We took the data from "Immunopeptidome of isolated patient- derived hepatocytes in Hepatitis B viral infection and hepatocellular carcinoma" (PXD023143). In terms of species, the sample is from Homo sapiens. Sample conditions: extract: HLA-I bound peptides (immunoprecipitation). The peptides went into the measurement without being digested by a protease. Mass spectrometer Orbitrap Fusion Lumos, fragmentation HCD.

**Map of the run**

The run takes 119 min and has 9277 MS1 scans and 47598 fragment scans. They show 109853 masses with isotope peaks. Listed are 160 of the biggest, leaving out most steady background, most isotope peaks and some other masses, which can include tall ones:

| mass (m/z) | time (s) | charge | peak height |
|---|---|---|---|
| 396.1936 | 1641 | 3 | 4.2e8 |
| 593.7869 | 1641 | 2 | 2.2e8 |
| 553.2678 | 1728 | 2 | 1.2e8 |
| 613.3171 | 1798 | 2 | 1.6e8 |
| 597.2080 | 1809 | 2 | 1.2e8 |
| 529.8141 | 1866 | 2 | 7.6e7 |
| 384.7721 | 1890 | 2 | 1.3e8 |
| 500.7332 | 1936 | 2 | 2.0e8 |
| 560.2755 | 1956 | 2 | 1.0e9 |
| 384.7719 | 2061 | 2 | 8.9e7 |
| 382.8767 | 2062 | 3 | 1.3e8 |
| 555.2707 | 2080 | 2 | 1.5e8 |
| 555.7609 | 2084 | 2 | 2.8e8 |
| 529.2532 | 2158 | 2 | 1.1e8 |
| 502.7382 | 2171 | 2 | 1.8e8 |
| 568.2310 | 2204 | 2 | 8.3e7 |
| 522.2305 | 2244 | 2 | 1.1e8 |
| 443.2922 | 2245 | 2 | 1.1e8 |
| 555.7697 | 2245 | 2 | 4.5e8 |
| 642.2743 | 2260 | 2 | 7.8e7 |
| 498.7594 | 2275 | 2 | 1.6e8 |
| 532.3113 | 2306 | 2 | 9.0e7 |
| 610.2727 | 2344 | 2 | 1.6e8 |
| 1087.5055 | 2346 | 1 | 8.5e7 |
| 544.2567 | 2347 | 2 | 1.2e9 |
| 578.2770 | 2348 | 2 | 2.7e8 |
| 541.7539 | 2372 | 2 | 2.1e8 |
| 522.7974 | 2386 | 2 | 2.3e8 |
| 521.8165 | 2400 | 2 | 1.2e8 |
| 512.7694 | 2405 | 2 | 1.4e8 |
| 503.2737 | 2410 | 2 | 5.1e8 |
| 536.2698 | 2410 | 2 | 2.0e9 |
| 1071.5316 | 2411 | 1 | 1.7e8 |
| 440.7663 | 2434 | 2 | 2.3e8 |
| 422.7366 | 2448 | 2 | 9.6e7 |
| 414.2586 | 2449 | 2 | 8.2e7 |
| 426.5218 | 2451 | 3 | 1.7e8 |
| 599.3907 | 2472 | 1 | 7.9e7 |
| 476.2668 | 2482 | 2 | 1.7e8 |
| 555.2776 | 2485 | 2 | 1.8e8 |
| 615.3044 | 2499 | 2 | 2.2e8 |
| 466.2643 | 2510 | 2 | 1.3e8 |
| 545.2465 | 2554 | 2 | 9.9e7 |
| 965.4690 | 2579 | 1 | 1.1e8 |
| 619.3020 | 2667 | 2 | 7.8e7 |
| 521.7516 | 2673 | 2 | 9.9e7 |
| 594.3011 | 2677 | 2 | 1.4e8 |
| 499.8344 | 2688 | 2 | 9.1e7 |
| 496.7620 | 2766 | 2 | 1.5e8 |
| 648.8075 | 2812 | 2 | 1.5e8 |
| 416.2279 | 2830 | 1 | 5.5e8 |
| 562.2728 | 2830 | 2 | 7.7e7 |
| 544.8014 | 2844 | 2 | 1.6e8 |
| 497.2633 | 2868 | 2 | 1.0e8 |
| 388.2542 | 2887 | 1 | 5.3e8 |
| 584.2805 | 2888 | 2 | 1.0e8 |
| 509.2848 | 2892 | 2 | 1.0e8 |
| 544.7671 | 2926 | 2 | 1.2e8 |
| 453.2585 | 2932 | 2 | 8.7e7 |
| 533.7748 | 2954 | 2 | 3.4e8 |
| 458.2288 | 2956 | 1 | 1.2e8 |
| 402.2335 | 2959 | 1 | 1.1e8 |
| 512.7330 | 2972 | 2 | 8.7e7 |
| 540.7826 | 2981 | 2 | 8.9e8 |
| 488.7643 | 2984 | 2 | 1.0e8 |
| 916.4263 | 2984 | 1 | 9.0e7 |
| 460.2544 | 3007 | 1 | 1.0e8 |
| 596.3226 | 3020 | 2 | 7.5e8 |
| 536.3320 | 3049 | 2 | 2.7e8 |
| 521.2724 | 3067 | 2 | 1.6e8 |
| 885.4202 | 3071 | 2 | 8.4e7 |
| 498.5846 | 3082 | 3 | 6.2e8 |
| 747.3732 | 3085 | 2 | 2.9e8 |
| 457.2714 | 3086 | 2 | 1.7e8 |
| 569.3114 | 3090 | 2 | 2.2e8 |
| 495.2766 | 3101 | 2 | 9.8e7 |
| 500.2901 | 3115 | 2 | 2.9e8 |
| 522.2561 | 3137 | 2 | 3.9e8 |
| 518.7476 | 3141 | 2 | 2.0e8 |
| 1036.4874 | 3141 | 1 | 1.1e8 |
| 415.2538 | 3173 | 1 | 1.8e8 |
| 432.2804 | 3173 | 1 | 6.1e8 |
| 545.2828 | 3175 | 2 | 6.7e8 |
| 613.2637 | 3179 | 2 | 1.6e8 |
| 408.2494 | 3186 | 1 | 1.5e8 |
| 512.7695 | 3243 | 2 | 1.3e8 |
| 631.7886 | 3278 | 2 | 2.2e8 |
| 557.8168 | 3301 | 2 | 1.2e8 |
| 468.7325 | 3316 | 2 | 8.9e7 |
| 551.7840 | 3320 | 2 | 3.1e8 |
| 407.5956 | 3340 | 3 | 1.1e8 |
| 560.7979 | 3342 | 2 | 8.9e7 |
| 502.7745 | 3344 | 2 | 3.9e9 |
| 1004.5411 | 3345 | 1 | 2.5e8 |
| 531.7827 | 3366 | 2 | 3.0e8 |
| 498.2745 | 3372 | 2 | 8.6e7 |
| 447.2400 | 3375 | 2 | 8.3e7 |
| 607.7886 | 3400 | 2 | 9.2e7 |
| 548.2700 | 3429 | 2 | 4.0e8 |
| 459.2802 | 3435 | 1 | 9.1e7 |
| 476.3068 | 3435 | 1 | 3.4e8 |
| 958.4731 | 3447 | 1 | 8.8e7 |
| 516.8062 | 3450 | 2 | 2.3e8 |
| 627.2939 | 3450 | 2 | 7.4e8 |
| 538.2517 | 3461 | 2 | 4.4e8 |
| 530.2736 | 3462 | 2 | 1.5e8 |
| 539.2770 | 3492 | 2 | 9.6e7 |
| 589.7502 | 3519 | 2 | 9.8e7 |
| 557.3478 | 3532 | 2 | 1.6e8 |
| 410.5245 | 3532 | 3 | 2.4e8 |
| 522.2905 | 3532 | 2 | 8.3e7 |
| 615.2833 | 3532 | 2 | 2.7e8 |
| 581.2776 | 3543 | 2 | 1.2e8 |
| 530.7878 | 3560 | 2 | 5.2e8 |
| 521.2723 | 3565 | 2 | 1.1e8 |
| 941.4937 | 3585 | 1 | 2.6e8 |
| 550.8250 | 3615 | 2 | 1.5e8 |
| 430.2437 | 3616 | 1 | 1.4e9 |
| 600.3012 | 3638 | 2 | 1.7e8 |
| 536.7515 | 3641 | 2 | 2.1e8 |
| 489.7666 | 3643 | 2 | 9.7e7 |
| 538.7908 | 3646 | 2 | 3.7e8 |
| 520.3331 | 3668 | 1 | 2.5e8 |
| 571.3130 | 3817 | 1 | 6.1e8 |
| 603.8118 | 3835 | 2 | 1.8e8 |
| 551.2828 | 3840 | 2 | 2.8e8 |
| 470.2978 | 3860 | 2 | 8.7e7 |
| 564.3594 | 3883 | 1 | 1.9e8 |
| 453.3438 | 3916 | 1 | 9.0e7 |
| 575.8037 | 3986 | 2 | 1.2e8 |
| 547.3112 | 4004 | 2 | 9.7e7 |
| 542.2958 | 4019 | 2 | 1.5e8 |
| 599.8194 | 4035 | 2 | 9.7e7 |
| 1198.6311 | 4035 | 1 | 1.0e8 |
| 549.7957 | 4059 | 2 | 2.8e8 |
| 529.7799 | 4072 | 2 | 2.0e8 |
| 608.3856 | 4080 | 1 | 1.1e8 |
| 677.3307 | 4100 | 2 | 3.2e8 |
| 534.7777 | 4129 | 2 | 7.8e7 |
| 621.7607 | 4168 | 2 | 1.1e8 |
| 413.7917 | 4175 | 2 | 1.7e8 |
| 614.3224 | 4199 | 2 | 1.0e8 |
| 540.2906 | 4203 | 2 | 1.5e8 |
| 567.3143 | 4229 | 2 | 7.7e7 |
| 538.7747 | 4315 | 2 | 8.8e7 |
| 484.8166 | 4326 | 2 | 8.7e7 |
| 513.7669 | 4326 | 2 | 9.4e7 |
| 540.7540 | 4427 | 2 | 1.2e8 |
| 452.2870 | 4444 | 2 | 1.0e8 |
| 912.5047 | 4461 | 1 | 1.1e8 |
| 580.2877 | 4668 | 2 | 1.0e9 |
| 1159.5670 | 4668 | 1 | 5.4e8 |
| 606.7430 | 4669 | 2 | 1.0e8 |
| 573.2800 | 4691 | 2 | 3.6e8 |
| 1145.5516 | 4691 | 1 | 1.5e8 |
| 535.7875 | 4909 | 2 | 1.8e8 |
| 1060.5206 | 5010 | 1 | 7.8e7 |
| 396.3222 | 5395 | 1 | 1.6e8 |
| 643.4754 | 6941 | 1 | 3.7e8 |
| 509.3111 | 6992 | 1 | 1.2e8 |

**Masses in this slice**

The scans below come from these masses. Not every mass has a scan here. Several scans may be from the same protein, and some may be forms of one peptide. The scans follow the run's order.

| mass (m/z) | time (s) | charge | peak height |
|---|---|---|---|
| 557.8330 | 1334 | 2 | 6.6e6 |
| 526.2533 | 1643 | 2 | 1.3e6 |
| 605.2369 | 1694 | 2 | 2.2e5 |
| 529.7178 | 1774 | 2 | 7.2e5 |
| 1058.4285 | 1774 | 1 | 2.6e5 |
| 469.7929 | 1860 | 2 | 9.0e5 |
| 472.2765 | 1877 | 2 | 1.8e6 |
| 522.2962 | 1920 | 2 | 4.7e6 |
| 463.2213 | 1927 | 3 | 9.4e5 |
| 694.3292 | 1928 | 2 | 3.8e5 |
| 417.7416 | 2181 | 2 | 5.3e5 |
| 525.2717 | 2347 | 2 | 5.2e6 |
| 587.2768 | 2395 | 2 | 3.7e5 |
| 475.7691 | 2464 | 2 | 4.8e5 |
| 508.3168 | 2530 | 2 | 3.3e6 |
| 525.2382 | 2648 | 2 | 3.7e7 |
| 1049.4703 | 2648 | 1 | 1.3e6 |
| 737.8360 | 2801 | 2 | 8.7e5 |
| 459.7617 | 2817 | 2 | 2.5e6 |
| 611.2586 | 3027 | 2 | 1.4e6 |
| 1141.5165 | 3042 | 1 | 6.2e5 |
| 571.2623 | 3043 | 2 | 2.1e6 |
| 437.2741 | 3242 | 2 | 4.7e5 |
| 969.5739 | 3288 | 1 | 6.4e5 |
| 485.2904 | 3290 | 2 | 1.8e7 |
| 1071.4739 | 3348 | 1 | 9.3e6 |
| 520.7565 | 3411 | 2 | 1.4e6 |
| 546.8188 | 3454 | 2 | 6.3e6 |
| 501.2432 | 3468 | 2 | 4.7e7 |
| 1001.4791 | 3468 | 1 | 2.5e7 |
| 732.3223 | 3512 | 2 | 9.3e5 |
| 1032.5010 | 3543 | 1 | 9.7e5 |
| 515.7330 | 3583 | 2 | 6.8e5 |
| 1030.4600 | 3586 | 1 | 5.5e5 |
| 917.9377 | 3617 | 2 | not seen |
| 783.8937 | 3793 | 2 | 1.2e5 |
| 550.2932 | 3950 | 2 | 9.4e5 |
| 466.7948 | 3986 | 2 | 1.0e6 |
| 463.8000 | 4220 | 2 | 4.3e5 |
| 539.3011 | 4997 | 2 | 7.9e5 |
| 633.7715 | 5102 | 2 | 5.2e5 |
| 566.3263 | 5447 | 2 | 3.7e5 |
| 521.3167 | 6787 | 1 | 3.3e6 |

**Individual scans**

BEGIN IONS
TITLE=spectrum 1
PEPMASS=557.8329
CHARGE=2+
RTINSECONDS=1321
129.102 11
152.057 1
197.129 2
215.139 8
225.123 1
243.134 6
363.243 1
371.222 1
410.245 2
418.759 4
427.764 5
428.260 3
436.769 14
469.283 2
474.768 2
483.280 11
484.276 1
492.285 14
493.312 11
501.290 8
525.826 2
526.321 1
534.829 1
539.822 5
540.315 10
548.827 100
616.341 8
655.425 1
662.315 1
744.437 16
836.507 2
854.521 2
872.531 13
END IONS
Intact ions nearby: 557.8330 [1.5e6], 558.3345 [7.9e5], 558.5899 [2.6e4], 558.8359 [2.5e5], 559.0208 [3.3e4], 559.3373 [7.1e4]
Best candidate: ELKKRAQEL
Est. probability: 0.99
Annotated peaks: 215.139 = a2, 225.123 = b2-H2O, 243.134 = b2, 418.759 = b7-H2O++, 427.764 = b7++, 428.260 = y7-NH3++, 436.769 = y7++, 483.280 = b8-H2O++, 492.285 = b8++, 493.312 = y8++, 548.827 = prec-H2O++, 616.341 = y5, 655.425 = b5, 744.437 = y6, 836.507 = b7-H2O, 854.521 = b7, 872.531 = y7

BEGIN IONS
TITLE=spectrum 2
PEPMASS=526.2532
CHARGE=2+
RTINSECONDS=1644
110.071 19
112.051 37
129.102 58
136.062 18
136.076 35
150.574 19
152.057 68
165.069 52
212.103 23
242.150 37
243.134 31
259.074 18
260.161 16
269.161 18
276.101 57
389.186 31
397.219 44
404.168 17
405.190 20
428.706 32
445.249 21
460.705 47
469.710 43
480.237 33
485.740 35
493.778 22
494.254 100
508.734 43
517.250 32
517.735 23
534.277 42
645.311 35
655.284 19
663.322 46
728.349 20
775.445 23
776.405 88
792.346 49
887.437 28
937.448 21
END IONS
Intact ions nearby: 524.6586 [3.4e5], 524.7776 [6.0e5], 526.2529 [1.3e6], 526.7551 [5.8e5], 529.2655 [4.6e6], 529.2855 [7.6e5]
Best candidate: M[Oxidation]QLEHHQL
Est. probability: 0.99
Annotated peaks: 110.071 = Imm-H, 212.103 = b2-CH4SO, 242.150 = y2-H2O, 243.134 = y2-NH3, 259.074 = b2-NH3, 260.161 = y2, 276.101 = b2, 389.186 = b3, 397.219 = y3, 404.168 = int(EHH), 460.705 = b7++, 494.254 = prec-CH4SO++, 517.250 = prec-H2O++, 517.735 = prec-NH3++, 534.277 = y4, 645.311 = y5-H2O, 655.284 = b5, 663.322 = y5, 728.349 = b6-CH4SO, 776.405 = y6, 792.346 = b6, 887.437 = y7-NH3

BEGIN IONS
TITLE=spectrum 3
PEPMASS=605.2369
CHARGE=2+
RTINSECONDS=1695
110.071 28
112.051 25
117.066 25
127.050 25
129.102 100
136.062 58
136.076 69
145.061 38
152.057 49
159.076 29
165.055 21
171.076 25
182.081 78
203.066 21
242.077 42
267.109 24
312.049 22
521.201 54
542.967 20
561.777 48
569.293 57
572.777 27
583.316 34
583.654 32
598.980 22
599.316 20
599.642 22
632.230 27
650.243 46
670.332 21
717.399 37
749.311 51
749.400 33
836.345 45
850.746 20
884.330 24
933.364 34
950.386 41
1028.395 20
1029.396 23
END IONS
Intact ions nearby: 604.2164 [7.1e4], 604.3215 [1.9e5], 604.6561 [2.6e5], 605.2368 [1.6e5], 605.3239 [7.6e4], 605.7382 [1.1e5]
Best candidate: GSDNSVEHSDY
Est. probability: 0.99
Annotated peaks: 110.071 = Imm-H, 117.066 = a2, 127.050 = b2-H2O, 136.076 = Imm-Y, 145.061 = b2, 182.081 = y1, 203.066 = int(SD), 242.077 = b3-H2O, 267.109 = int(EH), 521.201 = y4, 632.230 = y5-H2O, 650.243 = y5, 749.311 = y6, 836.345 = y7, 933.364 = y8-NH3, 950.386 = y8, 1028.395 = b10, 1029.396 = b10 M+1

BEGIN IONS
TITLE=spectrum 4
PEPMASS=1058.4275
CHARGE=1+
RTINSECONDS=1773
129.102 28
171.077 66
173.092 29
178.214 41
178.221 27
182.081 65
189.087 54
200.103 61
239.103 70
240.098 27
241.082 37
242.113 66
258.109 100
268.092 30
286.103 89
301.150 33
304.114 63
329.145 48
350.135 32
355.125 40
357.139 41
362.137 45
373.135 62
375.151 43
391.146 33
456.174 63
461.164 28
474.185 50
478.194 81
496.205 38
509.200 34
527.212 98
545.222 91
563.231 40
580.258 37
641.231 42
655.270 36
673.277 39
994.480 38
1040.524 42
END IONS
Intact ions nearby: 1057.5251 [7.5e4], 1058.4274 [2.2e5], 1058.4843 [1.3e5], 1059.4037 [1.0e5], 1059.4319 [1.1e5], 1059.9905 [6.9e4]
Best candidate: TSDSTAQEGY
Est. probability: 0.99
Annotated peaks: 182.081 = y1, 189.087 = b2, 239.103 = y2, 301.150 = int(TAQ), 304.114 = b3, 329.145 = int(AQE), 350.135 = y3-H2O, 375.151 = int(DSTA), 391.146 = b4, 474.185 = b5-H2O, 478.194 = y4-H2O, 496.205 = y4, 545.222 = b6-H2O, 563.231 = b6, 673.277 = b7-H2O

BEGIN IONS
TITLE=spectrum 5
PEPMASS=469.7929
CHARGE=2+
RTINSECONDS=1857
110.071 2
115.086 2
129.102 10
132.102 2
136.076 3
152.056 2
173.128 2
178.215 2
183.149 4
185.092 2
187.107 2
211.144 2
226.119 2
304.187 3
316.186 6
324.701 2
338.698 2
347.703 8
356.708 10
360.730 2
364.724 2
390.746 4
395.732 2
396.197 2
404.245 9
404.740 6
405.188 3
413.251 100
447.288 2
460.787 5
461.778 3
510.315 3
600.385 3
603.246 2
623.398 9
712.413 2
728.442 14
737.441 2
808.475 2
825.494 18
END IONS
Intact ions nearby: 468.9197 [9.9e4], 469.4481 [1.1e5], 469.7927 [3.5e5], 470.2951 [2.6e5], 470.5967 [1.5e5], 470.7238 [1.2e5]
Best candidate: LPQRKPSL
Est. probability: 0.99
Annotated peaks: 132.102 = y1, 183.149 = a2, 185.092 = int(PS), 211.144 = b2, 226.119 = int(PQ), 316.186 = y3, 360.730 = b6++, 364.724 = y6++, 395.732 = b7-NH3++, 404.245 = b7++, 404.740 = y7-NH3++, 413.251 = y7++, 460.787 = prec-H2O++, 510.315 = int(PQRK), 600.385 = y5, 623.398 = b5, 728.442 = y6, 808.475 = y7-NH3, 825.494 = y7

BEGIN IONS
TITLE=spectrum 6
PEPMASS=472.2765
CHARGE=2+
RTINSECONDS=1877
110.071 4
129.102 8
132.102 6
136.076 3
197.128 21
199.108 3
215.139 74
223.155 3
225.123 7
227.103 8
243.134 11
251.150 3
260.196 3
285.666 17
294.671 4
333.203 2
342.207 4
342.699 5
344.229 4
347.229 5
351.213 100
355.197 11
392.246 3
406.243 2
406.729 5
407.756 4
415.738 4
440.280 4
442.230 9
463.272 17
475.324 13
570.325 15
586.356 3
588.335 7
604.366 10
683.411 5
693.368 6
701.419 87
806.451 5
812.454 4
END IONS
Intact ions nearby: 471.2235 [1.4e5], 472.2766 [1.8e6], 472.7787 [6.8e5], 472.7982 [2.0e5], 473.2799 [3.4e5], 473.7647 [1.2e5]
Best candidate: ELPEKSKL
Est. probability: 0.99
Annotated peaks: 132.102 = y1, 199.108 = int(PE-CO), 215.139 = a2, 225.123 = b2-H2O, 227.103 = int(PE), 243.134 = b2, 260.196 = y2, 342.207 = y6-H2O++, 342.699 = y6-NH3++, 344.229 = int(KSK), 347.229 = y3, 351.213 = y6++, 355.197 = int(PEK), 406.729 = b7++, 407.756 = y7++, 442.230 = int(PEKS), 463.272 = prec-H2O++, 475.324 = y4, 570.325 = int(PEKSK), 586.356 = y5-H2O, 604.366 = y5, 683.411 = y6-H2O, 701.419 = y6, 812.454 = b7

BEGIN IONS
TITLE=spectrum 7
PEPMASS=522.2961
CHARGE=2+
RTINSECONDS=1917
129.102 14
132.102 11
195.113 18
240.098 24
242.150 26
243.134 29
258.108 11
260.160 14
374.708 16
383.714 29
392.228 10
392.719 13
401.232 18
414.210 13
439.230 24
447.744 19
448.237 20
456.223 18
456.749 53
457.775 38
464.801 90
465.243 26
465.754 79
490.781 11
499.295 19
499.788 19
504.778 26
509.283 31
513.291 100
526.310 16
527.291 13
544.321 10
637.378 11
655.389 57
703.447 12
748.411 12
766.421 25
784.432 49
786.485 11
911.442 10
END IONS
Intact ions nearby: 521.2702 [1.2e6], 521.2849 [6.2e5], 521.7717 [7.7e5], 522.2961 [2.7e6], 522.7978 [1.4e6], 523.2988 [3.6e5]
Best candidate: EQRLKEQL
Est. probability: 0.99
Annotated peaks: 132.102 = y1, 240.098 = b2-H2O, 242.150 = y2-H2O, 243.134 = y2-NH3, 258.108 = b2, 260.160 = y2, 383.714 = b6-H2O++, 392.719 = b6++, 414.210 = b3, 447.744 = b7-H2O++, 448.237 = b7-NH3++, 456.749 = b7++, 457.775 = y7++, 509.283 = b4-H2O, 513.291 = prec-H2O++, 527.291 = b4, 637.378 = b5-H2O, 655.389 = b5, 766.421 = b6-H2O, 784.432 = b6, 786.485 = y6

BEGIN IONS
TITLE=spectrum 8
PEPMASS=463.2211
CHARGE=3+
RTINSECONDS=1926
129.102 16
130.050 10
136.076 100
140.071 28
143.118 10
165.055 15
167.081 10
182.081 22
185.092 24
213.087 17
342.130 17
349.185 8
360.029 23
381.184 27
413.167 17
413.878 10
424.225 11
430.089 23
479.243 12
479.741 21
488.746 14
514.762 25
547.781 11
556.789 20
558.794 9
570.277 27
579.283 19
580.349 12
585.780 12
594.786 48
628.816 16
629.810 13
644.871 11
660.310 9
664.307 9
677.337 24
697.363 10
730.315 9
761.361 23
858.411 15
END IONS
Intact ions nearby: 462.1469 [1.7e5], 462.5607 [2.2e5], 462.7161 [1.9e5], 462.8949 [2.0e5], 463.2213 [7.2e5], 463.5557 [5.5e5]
Best candidate: ETEAVKRYNDY
Est. probability: 0.99
Annotated peaks: 136.076 = Imm-Y, 182.081 = y1, 213.087 = b2-H2O, 342.130 = b3-H2O, 413.167 = b4-H2O, 479.243 = y7++, 514.762 = y8++, 570.277 = y9-H2O++, 579.283 = y9++, 594.786 = b10-H2O++, 629.810 = y10++, 730.315 = y5, 858.411 = y6

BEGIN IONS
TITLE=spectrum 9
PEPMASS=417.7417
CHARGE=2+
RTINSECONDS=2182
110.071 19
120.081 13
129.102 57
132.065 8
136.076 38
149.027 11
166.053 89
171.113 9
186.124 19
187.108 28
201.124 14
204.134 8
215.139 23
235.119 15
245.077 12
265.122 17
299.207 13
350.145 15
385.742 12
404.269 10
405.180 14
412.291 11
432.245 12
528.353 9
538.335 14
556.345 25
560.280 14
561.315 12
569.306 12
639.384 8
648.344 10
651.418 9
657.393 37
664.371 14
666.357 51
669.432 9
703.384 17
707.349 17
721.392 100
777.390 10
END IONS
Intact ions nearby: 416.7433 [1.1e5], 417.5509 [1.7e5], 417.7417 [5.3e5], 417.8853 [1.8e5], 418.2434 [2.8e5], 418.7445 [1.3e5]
Best candidate: IGKIGTVM[Oxidation]
Est. probability: 0.70
Close rivals: LGKEKLM[Oxidation] (prob. 0.25)
Annotated peaks (best match): 166.053 = y1, 171.113 = b2, 201.124 = y2-CH4SO, 265.122 = y2, 299.207 = b3, 385.742 = prec-CH4SO++, 405.180 = y4-H2O, 412.291 = b4, 651.418 = b7-H2O, 657.393 = y7-CH4SO, 664.371 = y6, 669.432 = b7, 703.384 = y7-H2O, 721.392 = y7

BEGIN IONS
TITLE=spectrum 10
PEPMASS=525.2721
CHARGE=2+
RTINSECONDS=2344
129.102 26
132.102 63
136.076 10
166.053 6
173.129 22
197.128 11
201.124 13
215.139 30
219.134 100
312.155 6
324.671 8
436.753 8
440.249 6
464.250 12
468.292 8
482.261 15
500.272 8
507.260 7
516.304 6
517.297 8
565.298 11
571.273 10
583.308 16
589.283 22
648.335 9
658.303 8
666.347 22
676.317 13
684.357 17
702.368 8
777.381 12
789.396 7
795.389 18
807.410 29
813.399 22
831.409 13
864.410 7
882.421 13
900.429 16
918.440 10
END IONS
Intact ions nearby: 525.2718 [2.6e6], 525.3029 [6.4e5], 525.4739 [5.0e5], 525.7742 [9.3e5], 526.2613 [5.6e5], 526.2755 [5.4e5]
Best candidate: EIKETTESL
Est. probability: 0.99
Annotated peaks: 132.102 = y1, 201.124 = y2-H2O, 215.139 = a2, 219.134 = y2, 482.261 = b4-H2O, 500.272 = b4, 583.308 = b5-H2O, 684.357 = b6-H2O, 702.368 = b6, 789.396 = y7-H2O, 807.410 = y7, 813.399 = b7-H2O, 831.409 = b7, 900.429 = b8-H2O, 918.440 = b8

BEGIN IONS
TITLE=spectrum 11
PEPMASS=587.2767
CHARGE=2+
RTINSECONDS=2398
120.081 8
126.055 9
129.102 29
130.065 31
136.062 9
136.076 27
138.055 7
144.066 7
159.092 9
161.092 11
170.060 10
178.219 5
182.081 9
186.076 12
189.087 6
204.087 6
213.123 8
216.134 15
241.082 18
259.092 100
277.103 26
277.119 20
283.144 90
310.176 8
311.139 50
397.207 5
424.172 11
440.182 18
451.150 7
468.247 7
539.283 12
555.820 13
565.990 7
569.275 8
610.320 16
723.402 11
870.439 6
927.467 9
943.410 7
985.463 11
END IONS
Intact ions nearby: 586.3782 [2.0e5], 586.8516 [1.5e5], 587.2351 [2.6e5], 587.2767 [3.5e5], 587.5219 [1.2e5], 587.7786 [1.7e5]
Best candidate: TSDM[Oxidation]LAAASKY
Est. probability: 0.99
Annotated peaks: 136.076 = Imm-Y, 161.092 = a2, 182.081 = y1, 189.087 = b2, 310.176 = y2, 397.207 = y3, 451.150 = b4, 468.247 = y4, 539.283 = y5, 610.320 = y6, 723.402 = y7, 870.439 = y8, 985.463 = y9

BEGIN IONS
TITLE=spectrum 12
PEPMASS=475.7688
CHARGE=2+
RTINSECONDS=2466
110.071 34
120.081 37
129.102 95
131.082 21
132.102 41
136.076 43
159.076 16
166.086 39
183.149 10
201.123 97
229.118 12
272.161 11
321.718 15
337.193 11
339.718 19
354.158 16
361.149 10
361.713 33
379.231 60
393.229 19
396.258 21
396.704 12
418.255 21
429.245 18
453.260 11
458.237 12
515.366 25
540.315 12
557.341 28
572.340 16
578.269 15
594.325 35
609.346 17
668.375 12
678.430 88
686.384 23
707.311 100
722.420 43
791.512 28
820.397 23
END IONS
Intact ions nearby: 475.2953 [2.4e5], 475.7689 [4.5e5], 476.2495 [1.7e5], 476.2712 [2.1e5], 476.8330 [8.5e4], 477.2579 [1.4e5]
Best candidate: DLKSKNVF
Est. probability: 0.99
Annotated peaks: 120.081 = Imm-F, 166.086 = y1, 201.123 = a2, 229.118 = b2, 361.713 = y6++, 393.229 = b7++, 418.255 = y7++, 429.245 = int(SKNV), 572.340 = b5, 594.325 = y5, 668.375 = b6-H2O, 686.384 = b6, 722.420 = y6

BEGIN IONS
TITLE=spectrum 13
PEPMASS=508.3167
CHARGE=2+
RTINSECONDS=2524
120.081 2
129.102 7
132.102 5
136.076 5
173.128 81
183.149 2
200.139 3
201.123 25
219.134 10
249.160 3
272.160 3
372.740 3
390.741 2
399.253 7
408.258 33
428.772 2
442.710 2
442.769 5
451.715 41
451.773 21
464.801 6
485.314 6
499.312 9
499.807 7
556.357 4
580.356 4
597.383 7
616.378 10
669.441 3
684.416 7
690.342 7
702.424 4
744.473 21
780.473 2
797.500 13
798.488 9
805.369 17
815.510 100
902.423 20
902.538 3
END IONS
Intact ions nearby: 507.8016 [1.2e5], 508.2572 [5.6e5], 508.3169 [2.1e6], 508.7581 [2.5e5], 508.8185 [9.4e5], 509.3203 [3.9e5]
Best candidate: SIAKRLQSI
Est. probability: 0.99
Annotated peaks: 132.102 = y1, 173.128 = a2, 200.139 = int(AK), 201.123 = b2, 219.134 = y2, 272.160 = b3, 372.740 = y6++, 390.741 = b7-NH3++, 399.253 = b7++, 408.258 = y7++, 442.769 = b8++, 464.801 = y8++, 499.312 = prec-H2O++, 499.807 = prec-NH3++, 556.357 = b5, 616.378 = y5, 669.441 = b6, 744.473 = y6, 780.473 = b7-NH3, 797.500 = b7, 798.488 = y7-NH3, 815.510 = y7

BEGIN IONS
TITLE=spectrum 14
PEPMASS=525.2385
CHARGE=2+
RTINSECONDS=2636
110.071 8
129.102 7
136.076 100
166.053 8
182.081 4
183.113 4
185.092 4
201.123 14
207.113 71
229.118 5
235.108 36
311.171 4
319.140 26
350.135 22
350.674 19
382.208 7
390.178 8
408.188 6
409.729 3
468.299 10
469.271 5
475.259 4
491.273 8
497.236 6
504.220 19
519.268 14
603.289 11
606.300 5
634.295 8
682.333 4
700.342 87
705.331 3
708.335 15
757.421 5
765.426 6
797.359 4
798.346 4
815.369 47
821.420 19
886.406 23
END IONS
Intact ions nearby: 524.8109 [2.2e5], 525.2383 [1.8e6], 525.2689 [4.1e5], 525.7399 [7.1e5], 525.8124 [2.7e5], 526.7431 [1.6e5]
Best candidate: YADPVNAHY
Est. probability: 0.99
Annotated peaks: 110.071 = Imm-H, 136.076 = Imm-Y, 182.081 = y1, 207.113 = a2, 235.108 = b2, 311.171 = int(PVN), 319.140 = y2, 350.135 = b3, 350.674 = y6++, 382.208 = int(PVNA), 390.178 = y3, 408.188 = y7++, 504.220 = y4, 519.268 = int(PVNAH), 603.289 = y5, 700.342 = y6, 797.359 = y7-H2O, 798.346 = y7-NH3, 815.369 = y7, 886.406 = y8

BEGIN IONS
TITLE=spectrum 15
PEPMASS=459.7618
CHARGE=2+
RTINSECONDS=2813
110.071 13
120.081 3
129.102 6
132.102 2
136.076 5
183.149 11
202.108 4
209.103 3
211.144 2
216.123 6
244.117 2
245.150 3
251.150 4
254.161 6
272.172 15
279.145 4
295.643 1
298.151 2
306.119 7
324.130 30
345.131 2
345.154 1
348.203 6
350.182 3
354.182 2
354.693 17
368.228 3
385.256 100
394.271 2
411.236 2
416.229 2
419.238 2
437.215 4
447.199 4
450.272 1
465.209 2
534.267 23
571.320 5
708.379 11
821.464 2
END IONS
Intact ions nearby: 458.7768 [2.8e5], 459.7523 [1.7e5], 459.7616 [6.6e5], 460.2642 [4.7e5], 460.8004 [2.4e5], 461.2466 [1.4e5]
Best candidate: PIHADPRL
Est. probability: 0.99
Annotated peaks: 110.071 = Imm-H, 132.102 = y1, 183.149 = a2, 209.103 = int(HA), 211.144 = b2, 251.150 = int(IH), 254.161 = int(PR), 324.130 = int(HAD), 348.203 = b3, 354.693 = y6++, 368.228 = y3-NH3, 385.256 = y3, 411.236 = y7++, 419.238 = b4, 437.215 = int(IHAD), 534.267 = b5, 571.320 = y5, 708.379 = y6, 821.464 = y7

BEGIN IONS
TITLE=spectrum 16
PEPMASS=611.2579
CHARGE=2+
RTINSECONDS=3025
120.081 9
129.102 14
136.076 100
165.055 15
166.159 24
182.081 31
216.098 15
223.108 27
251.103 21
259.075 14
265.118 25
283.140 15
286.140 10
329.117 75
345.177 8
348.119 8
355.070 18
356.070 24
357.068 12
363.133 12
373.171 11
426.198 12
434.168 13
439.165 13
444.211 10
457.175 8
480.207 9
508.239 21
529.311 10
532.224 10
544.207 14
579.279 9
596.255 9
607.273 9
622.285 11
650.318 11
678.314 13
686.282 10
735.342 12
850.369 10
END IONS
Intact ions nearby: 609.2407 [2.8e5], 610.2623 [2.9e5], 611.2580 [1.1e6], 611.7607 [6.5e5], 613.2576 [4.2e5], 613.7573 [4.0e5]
Best candidate: YSDGLAASQM[Oxidation]Y
Est. probability: 0.99
Annotated peaks: 136.076 = Imm-Y, 182.081 = y1, 216.098 = int(SQ), 223.108 = a2, 251.103 = b2, 265.118 = y2-CH4SO, 286.140 = int(DGL), 329.117 = y2, 348.119 = b3-H2O, 363.133 = int(SQM[Oxidation]), 373.171 = int(SDGL), 434.168 = int(ASQM[Oxidation]), 439.165 = y3-H2O, 457.175 = y3, 480.207 = y4-CH4SO, 544.207 = y4, 579.279 = a6, 607.273 = b6, 622.285 = y6-CH4SO, 650.318 = a7, 678.314 = b7, 686.282 = y6

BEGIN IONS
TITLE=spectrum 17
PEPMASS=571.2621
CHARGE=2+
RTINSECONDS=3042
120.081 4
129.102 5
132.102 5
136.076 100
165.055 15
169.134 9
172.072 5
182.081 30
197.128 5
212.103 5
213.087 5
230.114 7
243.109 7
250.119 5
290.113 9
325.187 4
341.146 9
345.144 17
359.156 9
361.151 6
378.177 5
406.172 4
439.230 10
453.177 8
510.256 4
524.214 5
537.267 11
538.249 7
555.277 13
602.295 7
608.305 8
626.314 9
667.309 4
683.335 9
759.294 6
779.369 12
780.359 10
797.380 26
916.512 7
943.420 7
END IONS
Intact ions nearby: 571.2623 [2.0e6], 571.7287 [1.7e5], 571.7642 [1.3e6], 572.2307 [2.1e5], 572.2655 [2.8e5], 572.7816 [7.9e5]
Best candidate: QTEPVAGNYY
Est. probability: 0.99
Annotated peaks: 136.076 = Imm-Y, 169.134 = int(PV-CO), 172.072 = int(GN), 182.081 = y1, 197.128 = int(PV), 212.103 = b2-H2O, 213.087 = b2-NH3, 230.114 = b2, 243.109 = int(AGN), 325.187 = int(PVAG), 341.146 = b3-H2O, 345.144 = y2, 359.156 = b3, 406.172 = int(AGNY), 439.230 = int(PVAGN), 537.267 = b5-H2O, 538.249 = b5-NH3, 555.277 = b5, 602.295 = int(PVAGNY), 608.305 = b6-H2O, 626.314 = b6, 683.335 = b7, 779.369 = b8-H2O, 780.359 = b8-NH3, 797.380 = b8, 943.420 = b9-NH3

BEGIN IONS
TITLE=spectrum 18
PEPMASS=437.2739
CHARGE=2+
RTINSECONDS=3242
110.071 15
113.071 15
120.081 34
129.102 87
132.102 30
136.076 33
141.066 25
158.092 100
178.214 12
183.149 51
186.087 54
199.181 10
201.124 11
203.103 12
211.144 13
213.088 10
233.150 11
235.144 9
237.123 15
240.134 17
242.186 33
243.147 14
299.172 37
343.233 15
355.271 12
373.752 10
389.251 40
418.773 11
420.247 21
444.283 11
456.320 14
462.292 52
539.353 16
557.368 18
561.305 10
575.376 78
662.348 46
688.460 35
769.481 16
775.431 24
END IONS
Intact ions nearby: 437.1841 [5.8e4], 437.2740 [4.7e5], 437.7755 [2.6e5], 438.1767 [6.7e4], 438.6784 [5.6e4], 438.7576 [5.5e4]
Best candidate: NALLKTTI
Est. probability: 0.99
Annotated peaks: 132.102 = y1, 158.092 = a2, 186.087 = b2, 233.150 = y2, 299.172 = b3, 343.233 = int(LKT), 355.271 = int(LLK), 444.283 = y4-H2O, 456.320 = int(LLKT), 462.292 = y4, 557.368 = y5-H2O, 575.376 = y5, 688.460 = y6

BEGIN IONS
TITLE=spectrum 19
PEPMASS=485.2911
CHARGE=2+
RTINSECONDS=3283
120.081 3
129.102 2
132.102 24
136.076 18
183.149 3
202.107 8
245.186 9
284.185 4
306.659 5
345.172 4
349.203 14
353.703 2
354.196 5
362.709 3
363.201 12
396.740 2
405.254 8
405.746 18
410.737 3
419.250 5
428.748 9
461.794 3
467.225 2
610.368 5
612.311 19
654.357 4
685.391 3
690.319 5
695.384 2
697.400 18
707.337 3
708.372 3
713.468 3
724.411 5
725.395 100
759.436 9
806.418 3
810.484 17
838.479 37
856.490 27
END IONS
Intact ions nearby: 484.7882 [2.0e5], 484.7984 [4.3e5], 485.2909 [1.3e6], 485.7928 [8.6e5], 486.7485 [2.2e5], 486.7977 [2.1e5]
Best candidate: LPERASAIL
Est. probability: 0.99
Annotated peaks: 132.102 = y1, 183.149 = a2, 245.186 = y2, 354.196 = b7-H2O++, 363.201 = b7++, 410.737 = b8-H2O++, 428.748 = y8++, 612.311 = int(PERASA), 654.357 = b6, 697.400 = a7, 708.372 = b7-NH3, 725.395 = b7, 759.436 = y7, 810.484 = a8, 838.479 = b8, 856.490 = y8

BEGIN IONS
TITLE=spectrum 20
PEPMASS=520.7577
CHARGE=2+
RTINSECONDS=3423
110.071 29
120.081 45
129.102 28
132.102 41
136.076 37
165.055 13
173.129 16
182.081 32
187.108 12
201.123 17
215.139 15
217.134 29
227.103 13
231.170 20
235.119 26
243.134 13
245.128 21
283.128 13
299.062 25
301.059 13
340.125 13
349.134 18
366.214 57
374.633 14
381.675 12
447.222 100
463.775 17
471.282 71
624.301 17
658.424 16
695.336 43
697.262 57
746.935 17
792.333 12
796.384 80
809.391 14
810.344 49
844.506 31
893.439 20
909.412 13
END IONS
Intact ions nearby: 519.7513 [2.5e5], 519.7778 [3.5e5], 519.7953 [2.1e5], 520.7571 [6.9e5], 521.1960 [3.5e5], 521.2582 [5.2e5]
Best candidate: FPTAEEPHL
Est. probability: 0.99
Annotated peaks: 110.071 = Imm-H, 120.081 = Imm-F, 132.102 = y1, 217.134 = a2, 227.103 = int(EP), 235.119 = int(PH), 245.128 = b2, 366.214 = y3, 447.222 = y8++, 624.301 = y5, 695.336 = y6, 796.384 = y7, 893.439 = y8, 909.412 = b8

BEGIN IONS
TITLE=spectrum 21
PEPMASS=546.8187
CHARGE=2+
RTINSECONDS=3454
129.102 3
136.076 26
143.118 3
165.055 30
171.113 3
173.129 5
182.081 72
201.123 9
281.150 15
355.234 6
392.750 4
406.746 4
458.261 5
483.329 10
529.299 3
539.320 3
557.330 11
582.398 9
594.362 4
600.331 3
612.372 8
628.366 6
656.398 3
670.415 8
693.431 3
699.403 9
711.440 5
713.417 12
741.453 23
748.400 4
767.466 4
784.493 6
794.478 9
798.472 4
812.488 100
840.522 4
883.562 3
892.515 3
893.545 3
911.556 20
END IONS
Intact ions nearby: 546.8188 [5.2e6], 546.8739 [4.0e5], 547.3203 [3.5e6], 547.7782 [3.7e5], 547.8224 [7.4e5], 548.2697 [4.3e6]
Best candidate: VTEKVLAAVY
Est. probability: 0.99
Annotated peaks: 136.076 = Imm-Y, 143.118 = int(AV-CO), 171.113 = int(AV), 173.129 = a2, 182.081 = y1, 201.123 = b2, 281.150 = y2, 355.234 = int(VLAA), 406.746 = b8++, 458.261 = b4, 539.320 = b5-H2O, 557.330 = b5, 670.415 = b6, 741.453 = b7, 784.493 = a8, 794.478 = b8-H2O, 812.488 = b8, 883.562 = a9, 892.515 = y8, 893.545 = b9-H2O, 911.556 = b9

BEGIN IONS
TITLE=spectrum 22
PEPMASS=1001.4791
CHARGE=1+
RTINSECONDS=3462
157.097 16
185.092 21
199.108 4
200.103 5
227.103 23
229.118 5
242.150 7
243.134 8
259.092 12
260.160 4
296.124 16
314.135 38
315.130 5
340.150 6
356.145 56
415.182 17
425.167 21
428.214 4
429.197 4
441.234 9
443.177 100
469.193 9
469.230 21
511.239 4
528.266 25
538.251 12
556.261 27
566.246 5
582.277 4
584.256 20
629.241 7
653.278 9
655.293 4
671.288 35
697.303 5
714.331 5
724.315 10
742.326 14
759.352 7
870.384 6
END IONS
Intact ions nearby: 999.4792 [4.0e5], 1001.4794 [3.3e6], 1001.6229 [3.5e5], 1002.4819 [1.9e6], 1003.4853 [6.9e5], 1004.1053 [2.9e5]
Best candidate: SPEEIDAQL
Est. probability: 0.99
Annotated peaks: 157.097 = a2, 185.092 = b2, 199.108 = int(PE-CO), 200.103 = int(AQ), 227.103 = int(PE), 229.118 = int(ID), 242.150 = y2-H2O, 243.134 = int(EI), 259.092 = int(EE), 260.160 = y2, 314.135 = b3, 315.130 = int(DAQ), 356.145 = int(PEE), 415.182 = a4, 425.167 = b4-H2O, 428.214 = y4-H2O, 429.197 = y4-NH3, 443.177 = b4, 469.230 = int(PEEI), 528.266 = a5, 538.251 = b5-H2O, 556.261 = b5, 584.256 = int(PEEID), 653.278 = b6-H2O, 655.293 = int(PEEIDA), 671.288 = b6, 714.331 = a7, 724.315 = b7-H2O, 742.326 = b7, 870.384 = b8

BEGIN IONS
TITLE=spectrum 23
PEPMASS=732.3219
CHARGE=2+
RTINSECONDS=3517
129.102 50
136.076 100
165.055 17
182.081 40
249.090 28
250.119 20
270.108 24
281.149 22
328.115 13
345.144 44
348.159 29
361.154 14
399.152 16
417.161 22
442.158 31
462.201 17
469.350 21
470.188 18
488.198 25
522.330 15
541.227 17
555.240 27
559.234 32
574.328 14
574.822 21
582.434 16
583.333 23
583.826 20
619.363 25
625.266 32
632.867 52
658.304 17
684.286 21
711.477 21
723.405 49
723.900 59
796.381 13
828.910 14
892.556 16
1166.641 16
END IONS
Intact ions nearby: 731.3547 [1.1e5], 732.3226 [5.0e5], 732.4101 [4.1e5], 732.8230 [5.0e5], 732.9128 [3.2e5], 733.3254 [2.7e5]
Best candidate: ASEEAAVTM[Oxidation]VNYY
Est. probability: 0.99
Annotated peaks: 136.076 = Imm-Y, 182.081 = y1, 270.108 = b3-H2O, 345.144 = y2, 348.159 = int(VTM[Oxidation]), 361.154 = int(M[Oxidation]VN), 399.152 = b4-H2O, 417.161 = b4, 442.158 = y3-NH3, 462.201 = int(TM[Oxidation]VN), 470.188 = b5-H2O, 488.198 = b5, 541.227 = b6-H2O, 559.234 = b6, 658.304 = b7

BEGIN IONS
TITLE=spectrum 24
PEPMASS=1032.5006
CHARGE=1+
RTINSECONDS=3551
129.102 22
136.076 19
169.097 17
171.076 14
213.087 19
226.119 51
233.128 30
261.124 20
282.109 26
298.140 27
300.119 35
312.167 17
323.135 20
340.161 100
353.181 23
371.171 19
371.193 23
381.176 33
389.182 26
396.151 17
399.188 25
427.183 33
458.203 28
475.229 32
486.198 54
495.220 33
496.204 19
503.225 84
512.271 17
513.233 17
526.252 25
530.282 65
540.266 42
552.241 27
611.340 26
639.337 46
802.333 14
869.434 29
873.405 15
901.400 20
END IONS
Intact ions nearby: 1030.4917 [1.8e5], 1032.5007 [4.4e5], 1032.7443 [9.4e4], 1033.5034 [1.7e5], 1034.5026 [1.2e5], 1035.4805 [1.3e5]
Best candidate: YPQNPDSVL
Est. probability: 0.99
Annotated peaks: 136.076 = Imm-Y, 233.128 = a2, 261.124 = b2, 282.109 = int(PDS-H2O), 300.119 = int(PDS), 340.161 = int(PQN), 389.182 = b3, 399.188 = int(PDSV), 475.229 = a4, 486.198 = b4-NH3, 503.225 = b4, 512.271 = y5-H2O, 530.282 = y5, 552.241 = int(PQNPD), 802.333 = b7, 869.434 = y8, 873.405 = a8, 901.400 = b8

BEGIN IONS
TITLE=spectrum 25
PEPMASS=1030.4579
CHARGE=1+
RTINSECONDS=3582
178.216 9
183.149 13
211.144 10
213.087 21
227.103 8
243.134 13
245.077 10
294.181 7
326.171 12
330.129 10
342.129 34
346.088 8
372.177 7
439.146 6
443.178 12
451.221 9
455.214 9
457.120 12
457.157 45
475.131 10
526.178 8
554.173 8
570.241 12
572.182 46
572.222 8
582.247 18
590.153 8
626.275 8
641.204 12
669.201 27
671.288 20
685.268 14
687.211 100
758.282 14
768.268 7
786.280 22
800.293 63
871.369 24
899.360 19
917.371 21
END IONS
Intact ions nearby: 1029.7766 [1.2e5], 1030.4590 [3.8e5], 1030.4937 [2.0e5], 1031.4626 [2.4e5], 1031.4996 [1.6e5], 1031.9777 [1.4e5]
Best candidate: IPDEDDDVL
Est. probability: 0.99
Annotated peaks: 183.149 = a2, 211.144 = b2, 326.171 = b3, 330.129 = int(DDV), 342.129 = int(PDE), 346.088 = int(DDD), 455.214 = b4, 457.157 = int(PDED), 475.131 = int(DEDD), 570.241 = b5, 572.182 = int(PDEDD), 685.268 = b6, 687.211 = int(PDEDDD), 800.293 = b7, 871.369 = a8, 899.360 = b8, 917.371 = y8

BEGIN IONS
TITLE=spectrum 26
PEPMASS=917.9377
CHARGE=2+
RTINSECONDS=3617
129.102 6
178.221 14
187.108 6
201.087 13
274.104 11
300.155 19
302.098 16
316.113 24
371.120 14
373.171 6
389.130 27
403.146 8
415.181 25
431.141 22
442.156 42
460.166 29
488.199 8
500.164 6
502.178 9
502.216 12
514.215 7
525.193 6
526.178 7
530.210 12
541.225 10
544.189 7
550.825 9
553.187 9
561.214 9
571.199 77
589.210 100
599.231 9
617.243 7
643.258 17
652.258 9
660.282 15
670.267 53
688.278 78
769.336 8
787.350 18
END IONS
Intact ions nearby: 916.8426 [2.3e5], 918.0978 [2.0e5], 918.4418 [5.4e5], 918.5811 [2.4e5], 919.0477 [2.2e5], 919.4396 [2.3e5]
Best candidate: no confident match

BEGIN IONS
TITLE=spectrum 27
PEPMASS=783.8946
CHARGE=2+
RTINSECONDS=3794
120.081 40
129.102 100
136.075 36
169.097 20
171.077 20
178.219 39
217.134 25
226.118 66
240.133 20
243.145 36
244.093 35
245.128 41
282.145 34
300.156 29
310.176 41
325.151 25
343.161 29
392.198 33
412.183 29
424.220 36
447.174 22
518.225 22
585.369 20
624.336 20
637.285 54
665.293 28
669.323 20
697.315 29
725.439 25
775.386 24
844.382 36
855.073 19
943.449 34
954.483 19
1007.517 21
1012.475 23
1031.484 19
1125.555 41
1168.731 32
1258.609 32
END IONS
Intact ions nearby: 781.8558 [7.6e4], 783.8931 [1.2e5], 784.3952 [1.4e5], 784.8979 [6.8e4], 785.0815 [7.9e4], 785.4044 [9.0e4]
Best candidate: DTETLHFVSINKY
Est. probability: 0.99
Annotated peaks: 120.081 = Imm-F, 136.075 = Imm-Y, 310.176 = y2, 424.220 = y3, 447.174 = b4, 624.336 = y5, 669.323 = a6, 697.315 = b6, 775.386 = prec-NH3++, 844.382 = b7, 943.449 = b8, 1007.517 = y8, 1012.475 = b9-H2O, 1125.555 = b10-H2O

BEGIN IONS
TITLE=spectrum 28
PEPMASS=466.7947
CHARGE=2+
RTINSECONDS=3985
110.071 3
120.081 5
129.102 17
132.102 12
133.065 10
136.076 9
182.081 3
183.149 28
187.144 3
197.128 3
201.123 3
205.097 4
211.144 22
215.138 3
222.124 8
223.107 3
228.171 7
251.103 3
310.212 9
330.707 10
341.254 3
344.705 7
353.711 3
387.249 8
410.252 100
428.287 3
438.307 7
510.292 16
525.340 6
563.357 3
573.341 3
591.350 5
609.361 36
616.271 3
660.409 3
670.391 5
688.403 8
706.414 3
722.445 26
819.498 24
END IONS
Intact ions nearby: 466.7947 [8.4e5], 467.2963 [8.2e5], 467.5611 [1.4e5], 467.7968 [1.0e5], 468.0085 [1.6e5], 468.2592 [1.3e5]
Best candidate: IPLVKSYL
Est. probability: 0.99
Annotated peaks: 132.102 = y1, 136.076 = Imm-Y, 183.149 = a2, 211.144 = b2, 223.107 = int(SY-CO), 228.171 = int(VK), 251.103 = int(SY), 310.212 = int(PLV), 341.254 = int(LVK), 410.252 = y7++, 428.287 = int(LVKS), 438.307 = int(PLVK), 510.292 = y4, 525.340 = int(PLVKS), 591.350 = y5-H2O, 609.361 = y5, 688.403 = int(PLVKSY), 722.445 = y6, 819.498 = y7

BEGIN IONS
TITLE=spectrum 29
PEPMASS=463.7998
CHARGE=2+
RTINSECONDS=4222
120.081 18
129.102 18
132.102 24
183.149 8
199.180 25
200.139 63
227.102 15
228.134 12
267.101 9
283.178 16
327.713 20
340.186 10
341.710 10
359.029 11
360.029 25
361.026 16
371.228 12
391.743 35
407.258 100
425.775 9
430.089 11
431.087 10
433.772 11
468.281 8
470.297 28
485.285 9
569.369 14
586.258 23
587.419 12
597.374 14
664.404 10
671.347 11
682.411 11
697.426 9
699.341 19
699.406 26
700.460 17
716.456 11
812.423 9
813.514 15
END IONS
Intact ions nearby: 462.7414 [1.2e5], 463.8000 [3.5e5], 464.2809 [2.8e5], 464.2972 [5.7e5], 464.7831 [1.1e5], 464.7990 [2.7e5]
Best candidate: IPEIKTIL
Est. probability: 0.45
Close rivals: IPELTKLL (prob. 0.45)
Annotated peaks (best match): 132.102 = y1, 183.149 = a2, 340.186 = b3, 341.710 = b6++, 371.228 = int(EIK), 407.258 = y7++, 468.281 = int(PEIK), 587.419 = y5, 664.404 = b6-H2O, 682.411 = b6, 716.456 = y6, 813.514 = y7

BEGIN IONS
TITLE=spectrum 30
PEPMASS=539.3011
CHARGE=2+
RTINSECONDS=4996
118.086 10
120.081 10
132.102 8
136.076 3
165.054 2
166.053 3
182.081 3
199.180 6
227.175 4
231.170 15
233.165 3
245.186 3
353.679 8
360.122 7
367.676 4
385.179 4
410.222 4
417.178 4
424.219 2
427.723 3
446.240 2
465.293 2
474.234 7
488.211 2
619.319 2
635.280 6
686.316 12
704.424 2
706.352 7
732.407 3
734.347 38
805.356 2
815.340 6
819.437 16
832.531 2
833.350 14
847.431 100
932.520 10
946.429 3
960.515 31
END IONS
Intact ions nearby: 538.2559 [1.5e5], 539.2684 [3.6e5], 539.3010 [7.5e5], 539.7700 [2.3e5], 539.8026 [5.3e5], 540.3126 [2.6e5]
Best candidate: DTDRFVLLV
Est. probability: 0.99
Annotated peaks: 118.086 = y1, 120.081 = Imm-F, 199.180 = int(LL-CO), 227.175 = int(LL), 231.170 = y2, 367.676 = b6++, 424.219 = b7++, 488.211 = b4, 635.280 = b5, 706.352 = a6, 734.347 = b6, 819.437 = a7, 847.431 = b7, 932.520 = a8, 960.515 = b8

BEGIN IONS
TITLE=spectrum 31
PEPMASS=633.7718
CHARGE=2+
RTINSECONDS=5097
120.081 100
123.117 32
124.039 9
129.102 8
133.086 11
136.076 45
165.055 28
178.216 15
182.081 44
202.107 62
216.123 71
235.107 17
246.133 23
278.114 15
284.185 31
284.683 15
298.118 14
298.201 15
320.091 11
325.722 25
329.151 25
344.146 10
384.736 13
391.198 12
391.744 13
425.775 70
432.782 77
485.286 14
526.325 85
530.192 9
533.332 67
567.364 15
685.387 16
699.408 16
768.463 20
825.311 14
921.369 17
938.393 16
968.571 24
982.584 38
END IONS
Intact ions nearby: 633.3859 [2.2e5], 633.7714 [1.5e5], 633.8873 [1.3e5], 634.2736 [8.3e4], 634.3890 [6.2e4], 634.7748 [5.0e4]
Best candidate: GM[Oxidation]DEVYNLFY
Est. probability: 0.90
Annotated peaks: 120.081 = Imm-F, 136.076 = Imm-Y, 182.081 = y1, 320.091 = b3, 329.151 = y2, 344.146 = int(DEV), 391.198 = int(YNL), 530.192 = b5-H2O, 825.311 = b7, 921.369 = b8-NH3, 938.393 = b8

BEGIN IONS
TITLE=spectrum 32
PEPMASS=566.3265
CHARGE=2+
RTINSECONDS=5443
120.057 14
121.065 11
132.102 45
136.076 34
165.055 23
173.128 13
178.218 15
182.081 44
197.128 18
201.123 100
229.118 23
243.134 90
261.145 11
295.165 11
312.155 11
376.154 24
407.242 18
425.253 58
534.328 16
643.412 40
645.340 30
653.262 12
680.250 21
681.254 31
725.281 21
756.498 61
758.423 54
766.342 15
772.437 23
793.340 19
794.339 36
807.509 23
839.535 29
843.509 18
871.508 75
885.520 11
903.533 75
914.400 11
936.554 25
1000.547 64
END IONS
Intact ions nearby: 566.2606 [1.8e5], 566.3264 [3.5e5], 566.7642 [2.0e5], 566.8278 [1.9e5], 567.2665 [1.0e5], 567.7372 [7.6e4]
Best candidate: DLM[Oxidation]IRLLEL
Est. probability: 0.99
Annotated peaks: 132.102 = y1, 201.123 = a2, 229.118 = b2, 243.134 = y2-H2O, 261.145 = y2, 312.155 = b3-CH4SO, 376.154 = b3, 534.328 = prec-CH4SO++, 643.412 = y5, 645.340 = b5, 756.498 = y6, 758.423 = b6, 807.509 = b7-CH4SO, 839.535 = y7-CH4SO, 843.509 = a7, 871.508 = b7, 885.520 = y7-H2O, 903.533 = y7, 936.554 = b8-CH4SO, 1000.547 = b8

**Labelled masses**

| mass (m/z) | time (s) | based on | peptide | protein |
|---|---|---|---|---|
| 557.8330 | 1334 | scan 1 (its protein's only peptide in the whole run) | ELKKRAQEL | APOL2 (rests on one peptide) |
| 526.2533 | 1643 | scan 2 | M[Oxidation]QLEHHQL | NEDD9 |
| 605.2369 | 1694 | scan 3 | GSDNSVEHSDY | PBX1 |
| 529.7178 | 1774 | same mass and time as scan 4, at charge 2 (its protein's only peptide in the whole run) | TSDSTAQEGY | SEMA6A (rests on one peptide) |
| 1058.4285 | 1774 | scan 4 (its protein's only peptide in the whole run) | TSDSTAQEGY | SEMA6A (rests on one peptide) |
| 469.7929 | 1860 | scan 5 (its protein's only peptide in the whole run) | LPQRKPSL | ARPP19 (rests on one peptide) |
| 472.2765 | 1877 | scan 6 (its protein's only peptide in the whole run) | ELPEKSKL | CLEC4M (or a close relative) (rests on one peptide) |
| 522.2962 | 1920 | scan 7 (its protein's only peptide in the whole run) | EQRLKEQL | CFLAR (rests on one peptide) |
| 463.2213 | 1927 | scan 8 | ETEAVKRYNDY | SRRT |
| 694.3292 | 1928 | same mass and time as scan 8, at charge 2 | ETEAVKRYNDY | SRRT |
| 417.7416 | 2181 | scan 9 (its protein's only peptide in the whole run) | IGKIGTVM[Oxidation] (uncertain) | DDT, if the peptide is right (rests on one peptide) |
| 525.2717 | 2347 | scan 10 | EIKETTESL | NUP214 |
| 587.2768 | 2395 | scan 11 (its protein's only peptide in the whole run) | TSDM[Oxidation]LAAASKY | ERMP1 (rests on one peptide) |
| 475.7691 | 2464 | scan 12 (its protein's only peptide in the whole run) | DLKSKNVF | NEK11 (or a close relative) (rests on one peptide) |
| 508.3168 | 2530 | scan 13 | SIAKRLQSI | ALDOA |
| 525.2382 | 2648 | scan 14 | YADPVNAHY | PTBP3 |
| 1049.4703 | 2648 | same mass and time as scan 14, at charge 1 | YADPVNAHY | PTBP3 |
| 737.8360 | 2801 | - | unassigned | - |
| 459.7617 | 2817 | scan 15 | PIHADPRL | POLR1C |
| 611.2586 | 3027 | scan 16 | YSDGLAASQM[Oxidation]Y | PBX1 |
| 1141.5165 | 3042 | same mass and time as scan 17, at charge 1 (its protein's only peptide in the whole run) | QTEPVAGNYY | MAN2B1 (rests on one peptide) |
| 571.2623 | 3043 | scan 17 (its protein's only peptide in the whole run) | QTEPVAGNYY | MAN2B1 (rests on one peptide) |
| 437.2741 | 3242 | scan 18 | NALLKTTI | NUP214 |
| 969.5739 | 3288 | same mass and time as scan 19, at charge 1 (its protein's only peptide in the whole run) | LPERASAIL | HSD17B13 (rests on one peptide) |
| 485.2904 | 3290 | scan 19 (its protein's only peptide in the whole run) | LPERASAIL | HSD17B13 (rests on one peptide) |
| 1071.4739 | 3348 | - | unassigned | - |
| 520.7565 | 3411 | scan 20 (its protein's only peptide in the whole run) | FPTAEEPHL | ARAP2 (rests on one peptide) |
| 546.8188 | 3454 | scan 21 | VTEKVLAAVY | ALDOA (or a close relative) |
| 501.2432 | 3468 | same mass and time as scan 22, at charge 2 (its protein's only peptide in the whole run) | SPEEIDAQL | PDAP1 (rests on one peptide) |
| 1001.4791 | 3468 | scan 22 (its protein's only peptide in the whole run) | SPEEIDAQL | PDAP1 (rests on one peptide) |
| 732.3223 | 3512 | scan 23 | ASEEAAVTM[Oxidation]VNYY | PTBP3 |
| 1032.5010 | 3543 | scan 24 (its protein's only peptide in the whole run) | YPQNPDSVL | STAT5B (rests on one peptide) |
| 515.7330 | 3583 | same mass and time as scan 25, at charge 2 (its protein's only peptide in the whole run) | IPDEDDDVL | SETDB1 (rests on one peptide) |
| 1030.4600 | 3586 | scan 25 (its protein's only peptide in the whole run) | IPDEDDDVL | SETDB1 (rests on one peptide) |
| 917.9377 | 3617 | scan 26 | unassigned | - |
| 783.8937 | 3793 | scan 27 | DTETLHFVSINKY | SIN3A |
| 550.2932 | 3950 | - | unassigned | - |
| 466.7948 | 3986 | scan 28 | IPLVKSYL | EIF4G2 |
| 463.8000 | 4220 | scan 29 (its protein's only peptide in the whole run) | IPEIKTIL (only a guess) | CLCN3 (or a close relative), if the peptide is right (rests on one peptide) |
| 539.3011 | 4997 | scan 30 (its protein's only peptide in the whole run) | DTDRFVLLV | POLD2 (rests on one peptide) |
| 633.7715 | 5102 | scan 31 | GM[Oxidation]DEVYNLFY | SIN3A |
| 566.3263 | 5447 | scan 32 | DLM[Oxidation]IRLLEL | WAPL |
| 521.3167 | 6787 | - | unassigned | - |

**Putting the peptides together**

- Scans 3 and 16: 2 peptides of Pre-B-cell leukemia transcription factor 1 (PBX1, P40424). These scans cover residues 140-150 and 384-394 of its 430 residues.
- Scans 10 and 18: 2 peptides of Nuclear pore complex protein Nup214 (NUP214, P35658). These scans cover residues 753-761 and 918-925 of its 2090 residues.
- Scans 13 and 21: 2 peptides of Fructose-bisphosphate aldolase A (ALDOA, P04075). These scans cover residues 39-47 and 205-214 of its 364 residues. 1 of the peptides could also come from a close relative.
- Scans 14 and 23: 2 peptides of Polypyrimidine tract-binding protein 3 (PTBP3, O95758). These scans cover residues 102-114 and 226-234 of its 552 residues.
- Scans 27 and 31: 2 peptides of Paired amphipathic helix protein Sin3a (SIN3A, Q96ST3). These scans cover residues 878-887 and 1250-1262 of its 1273 residues.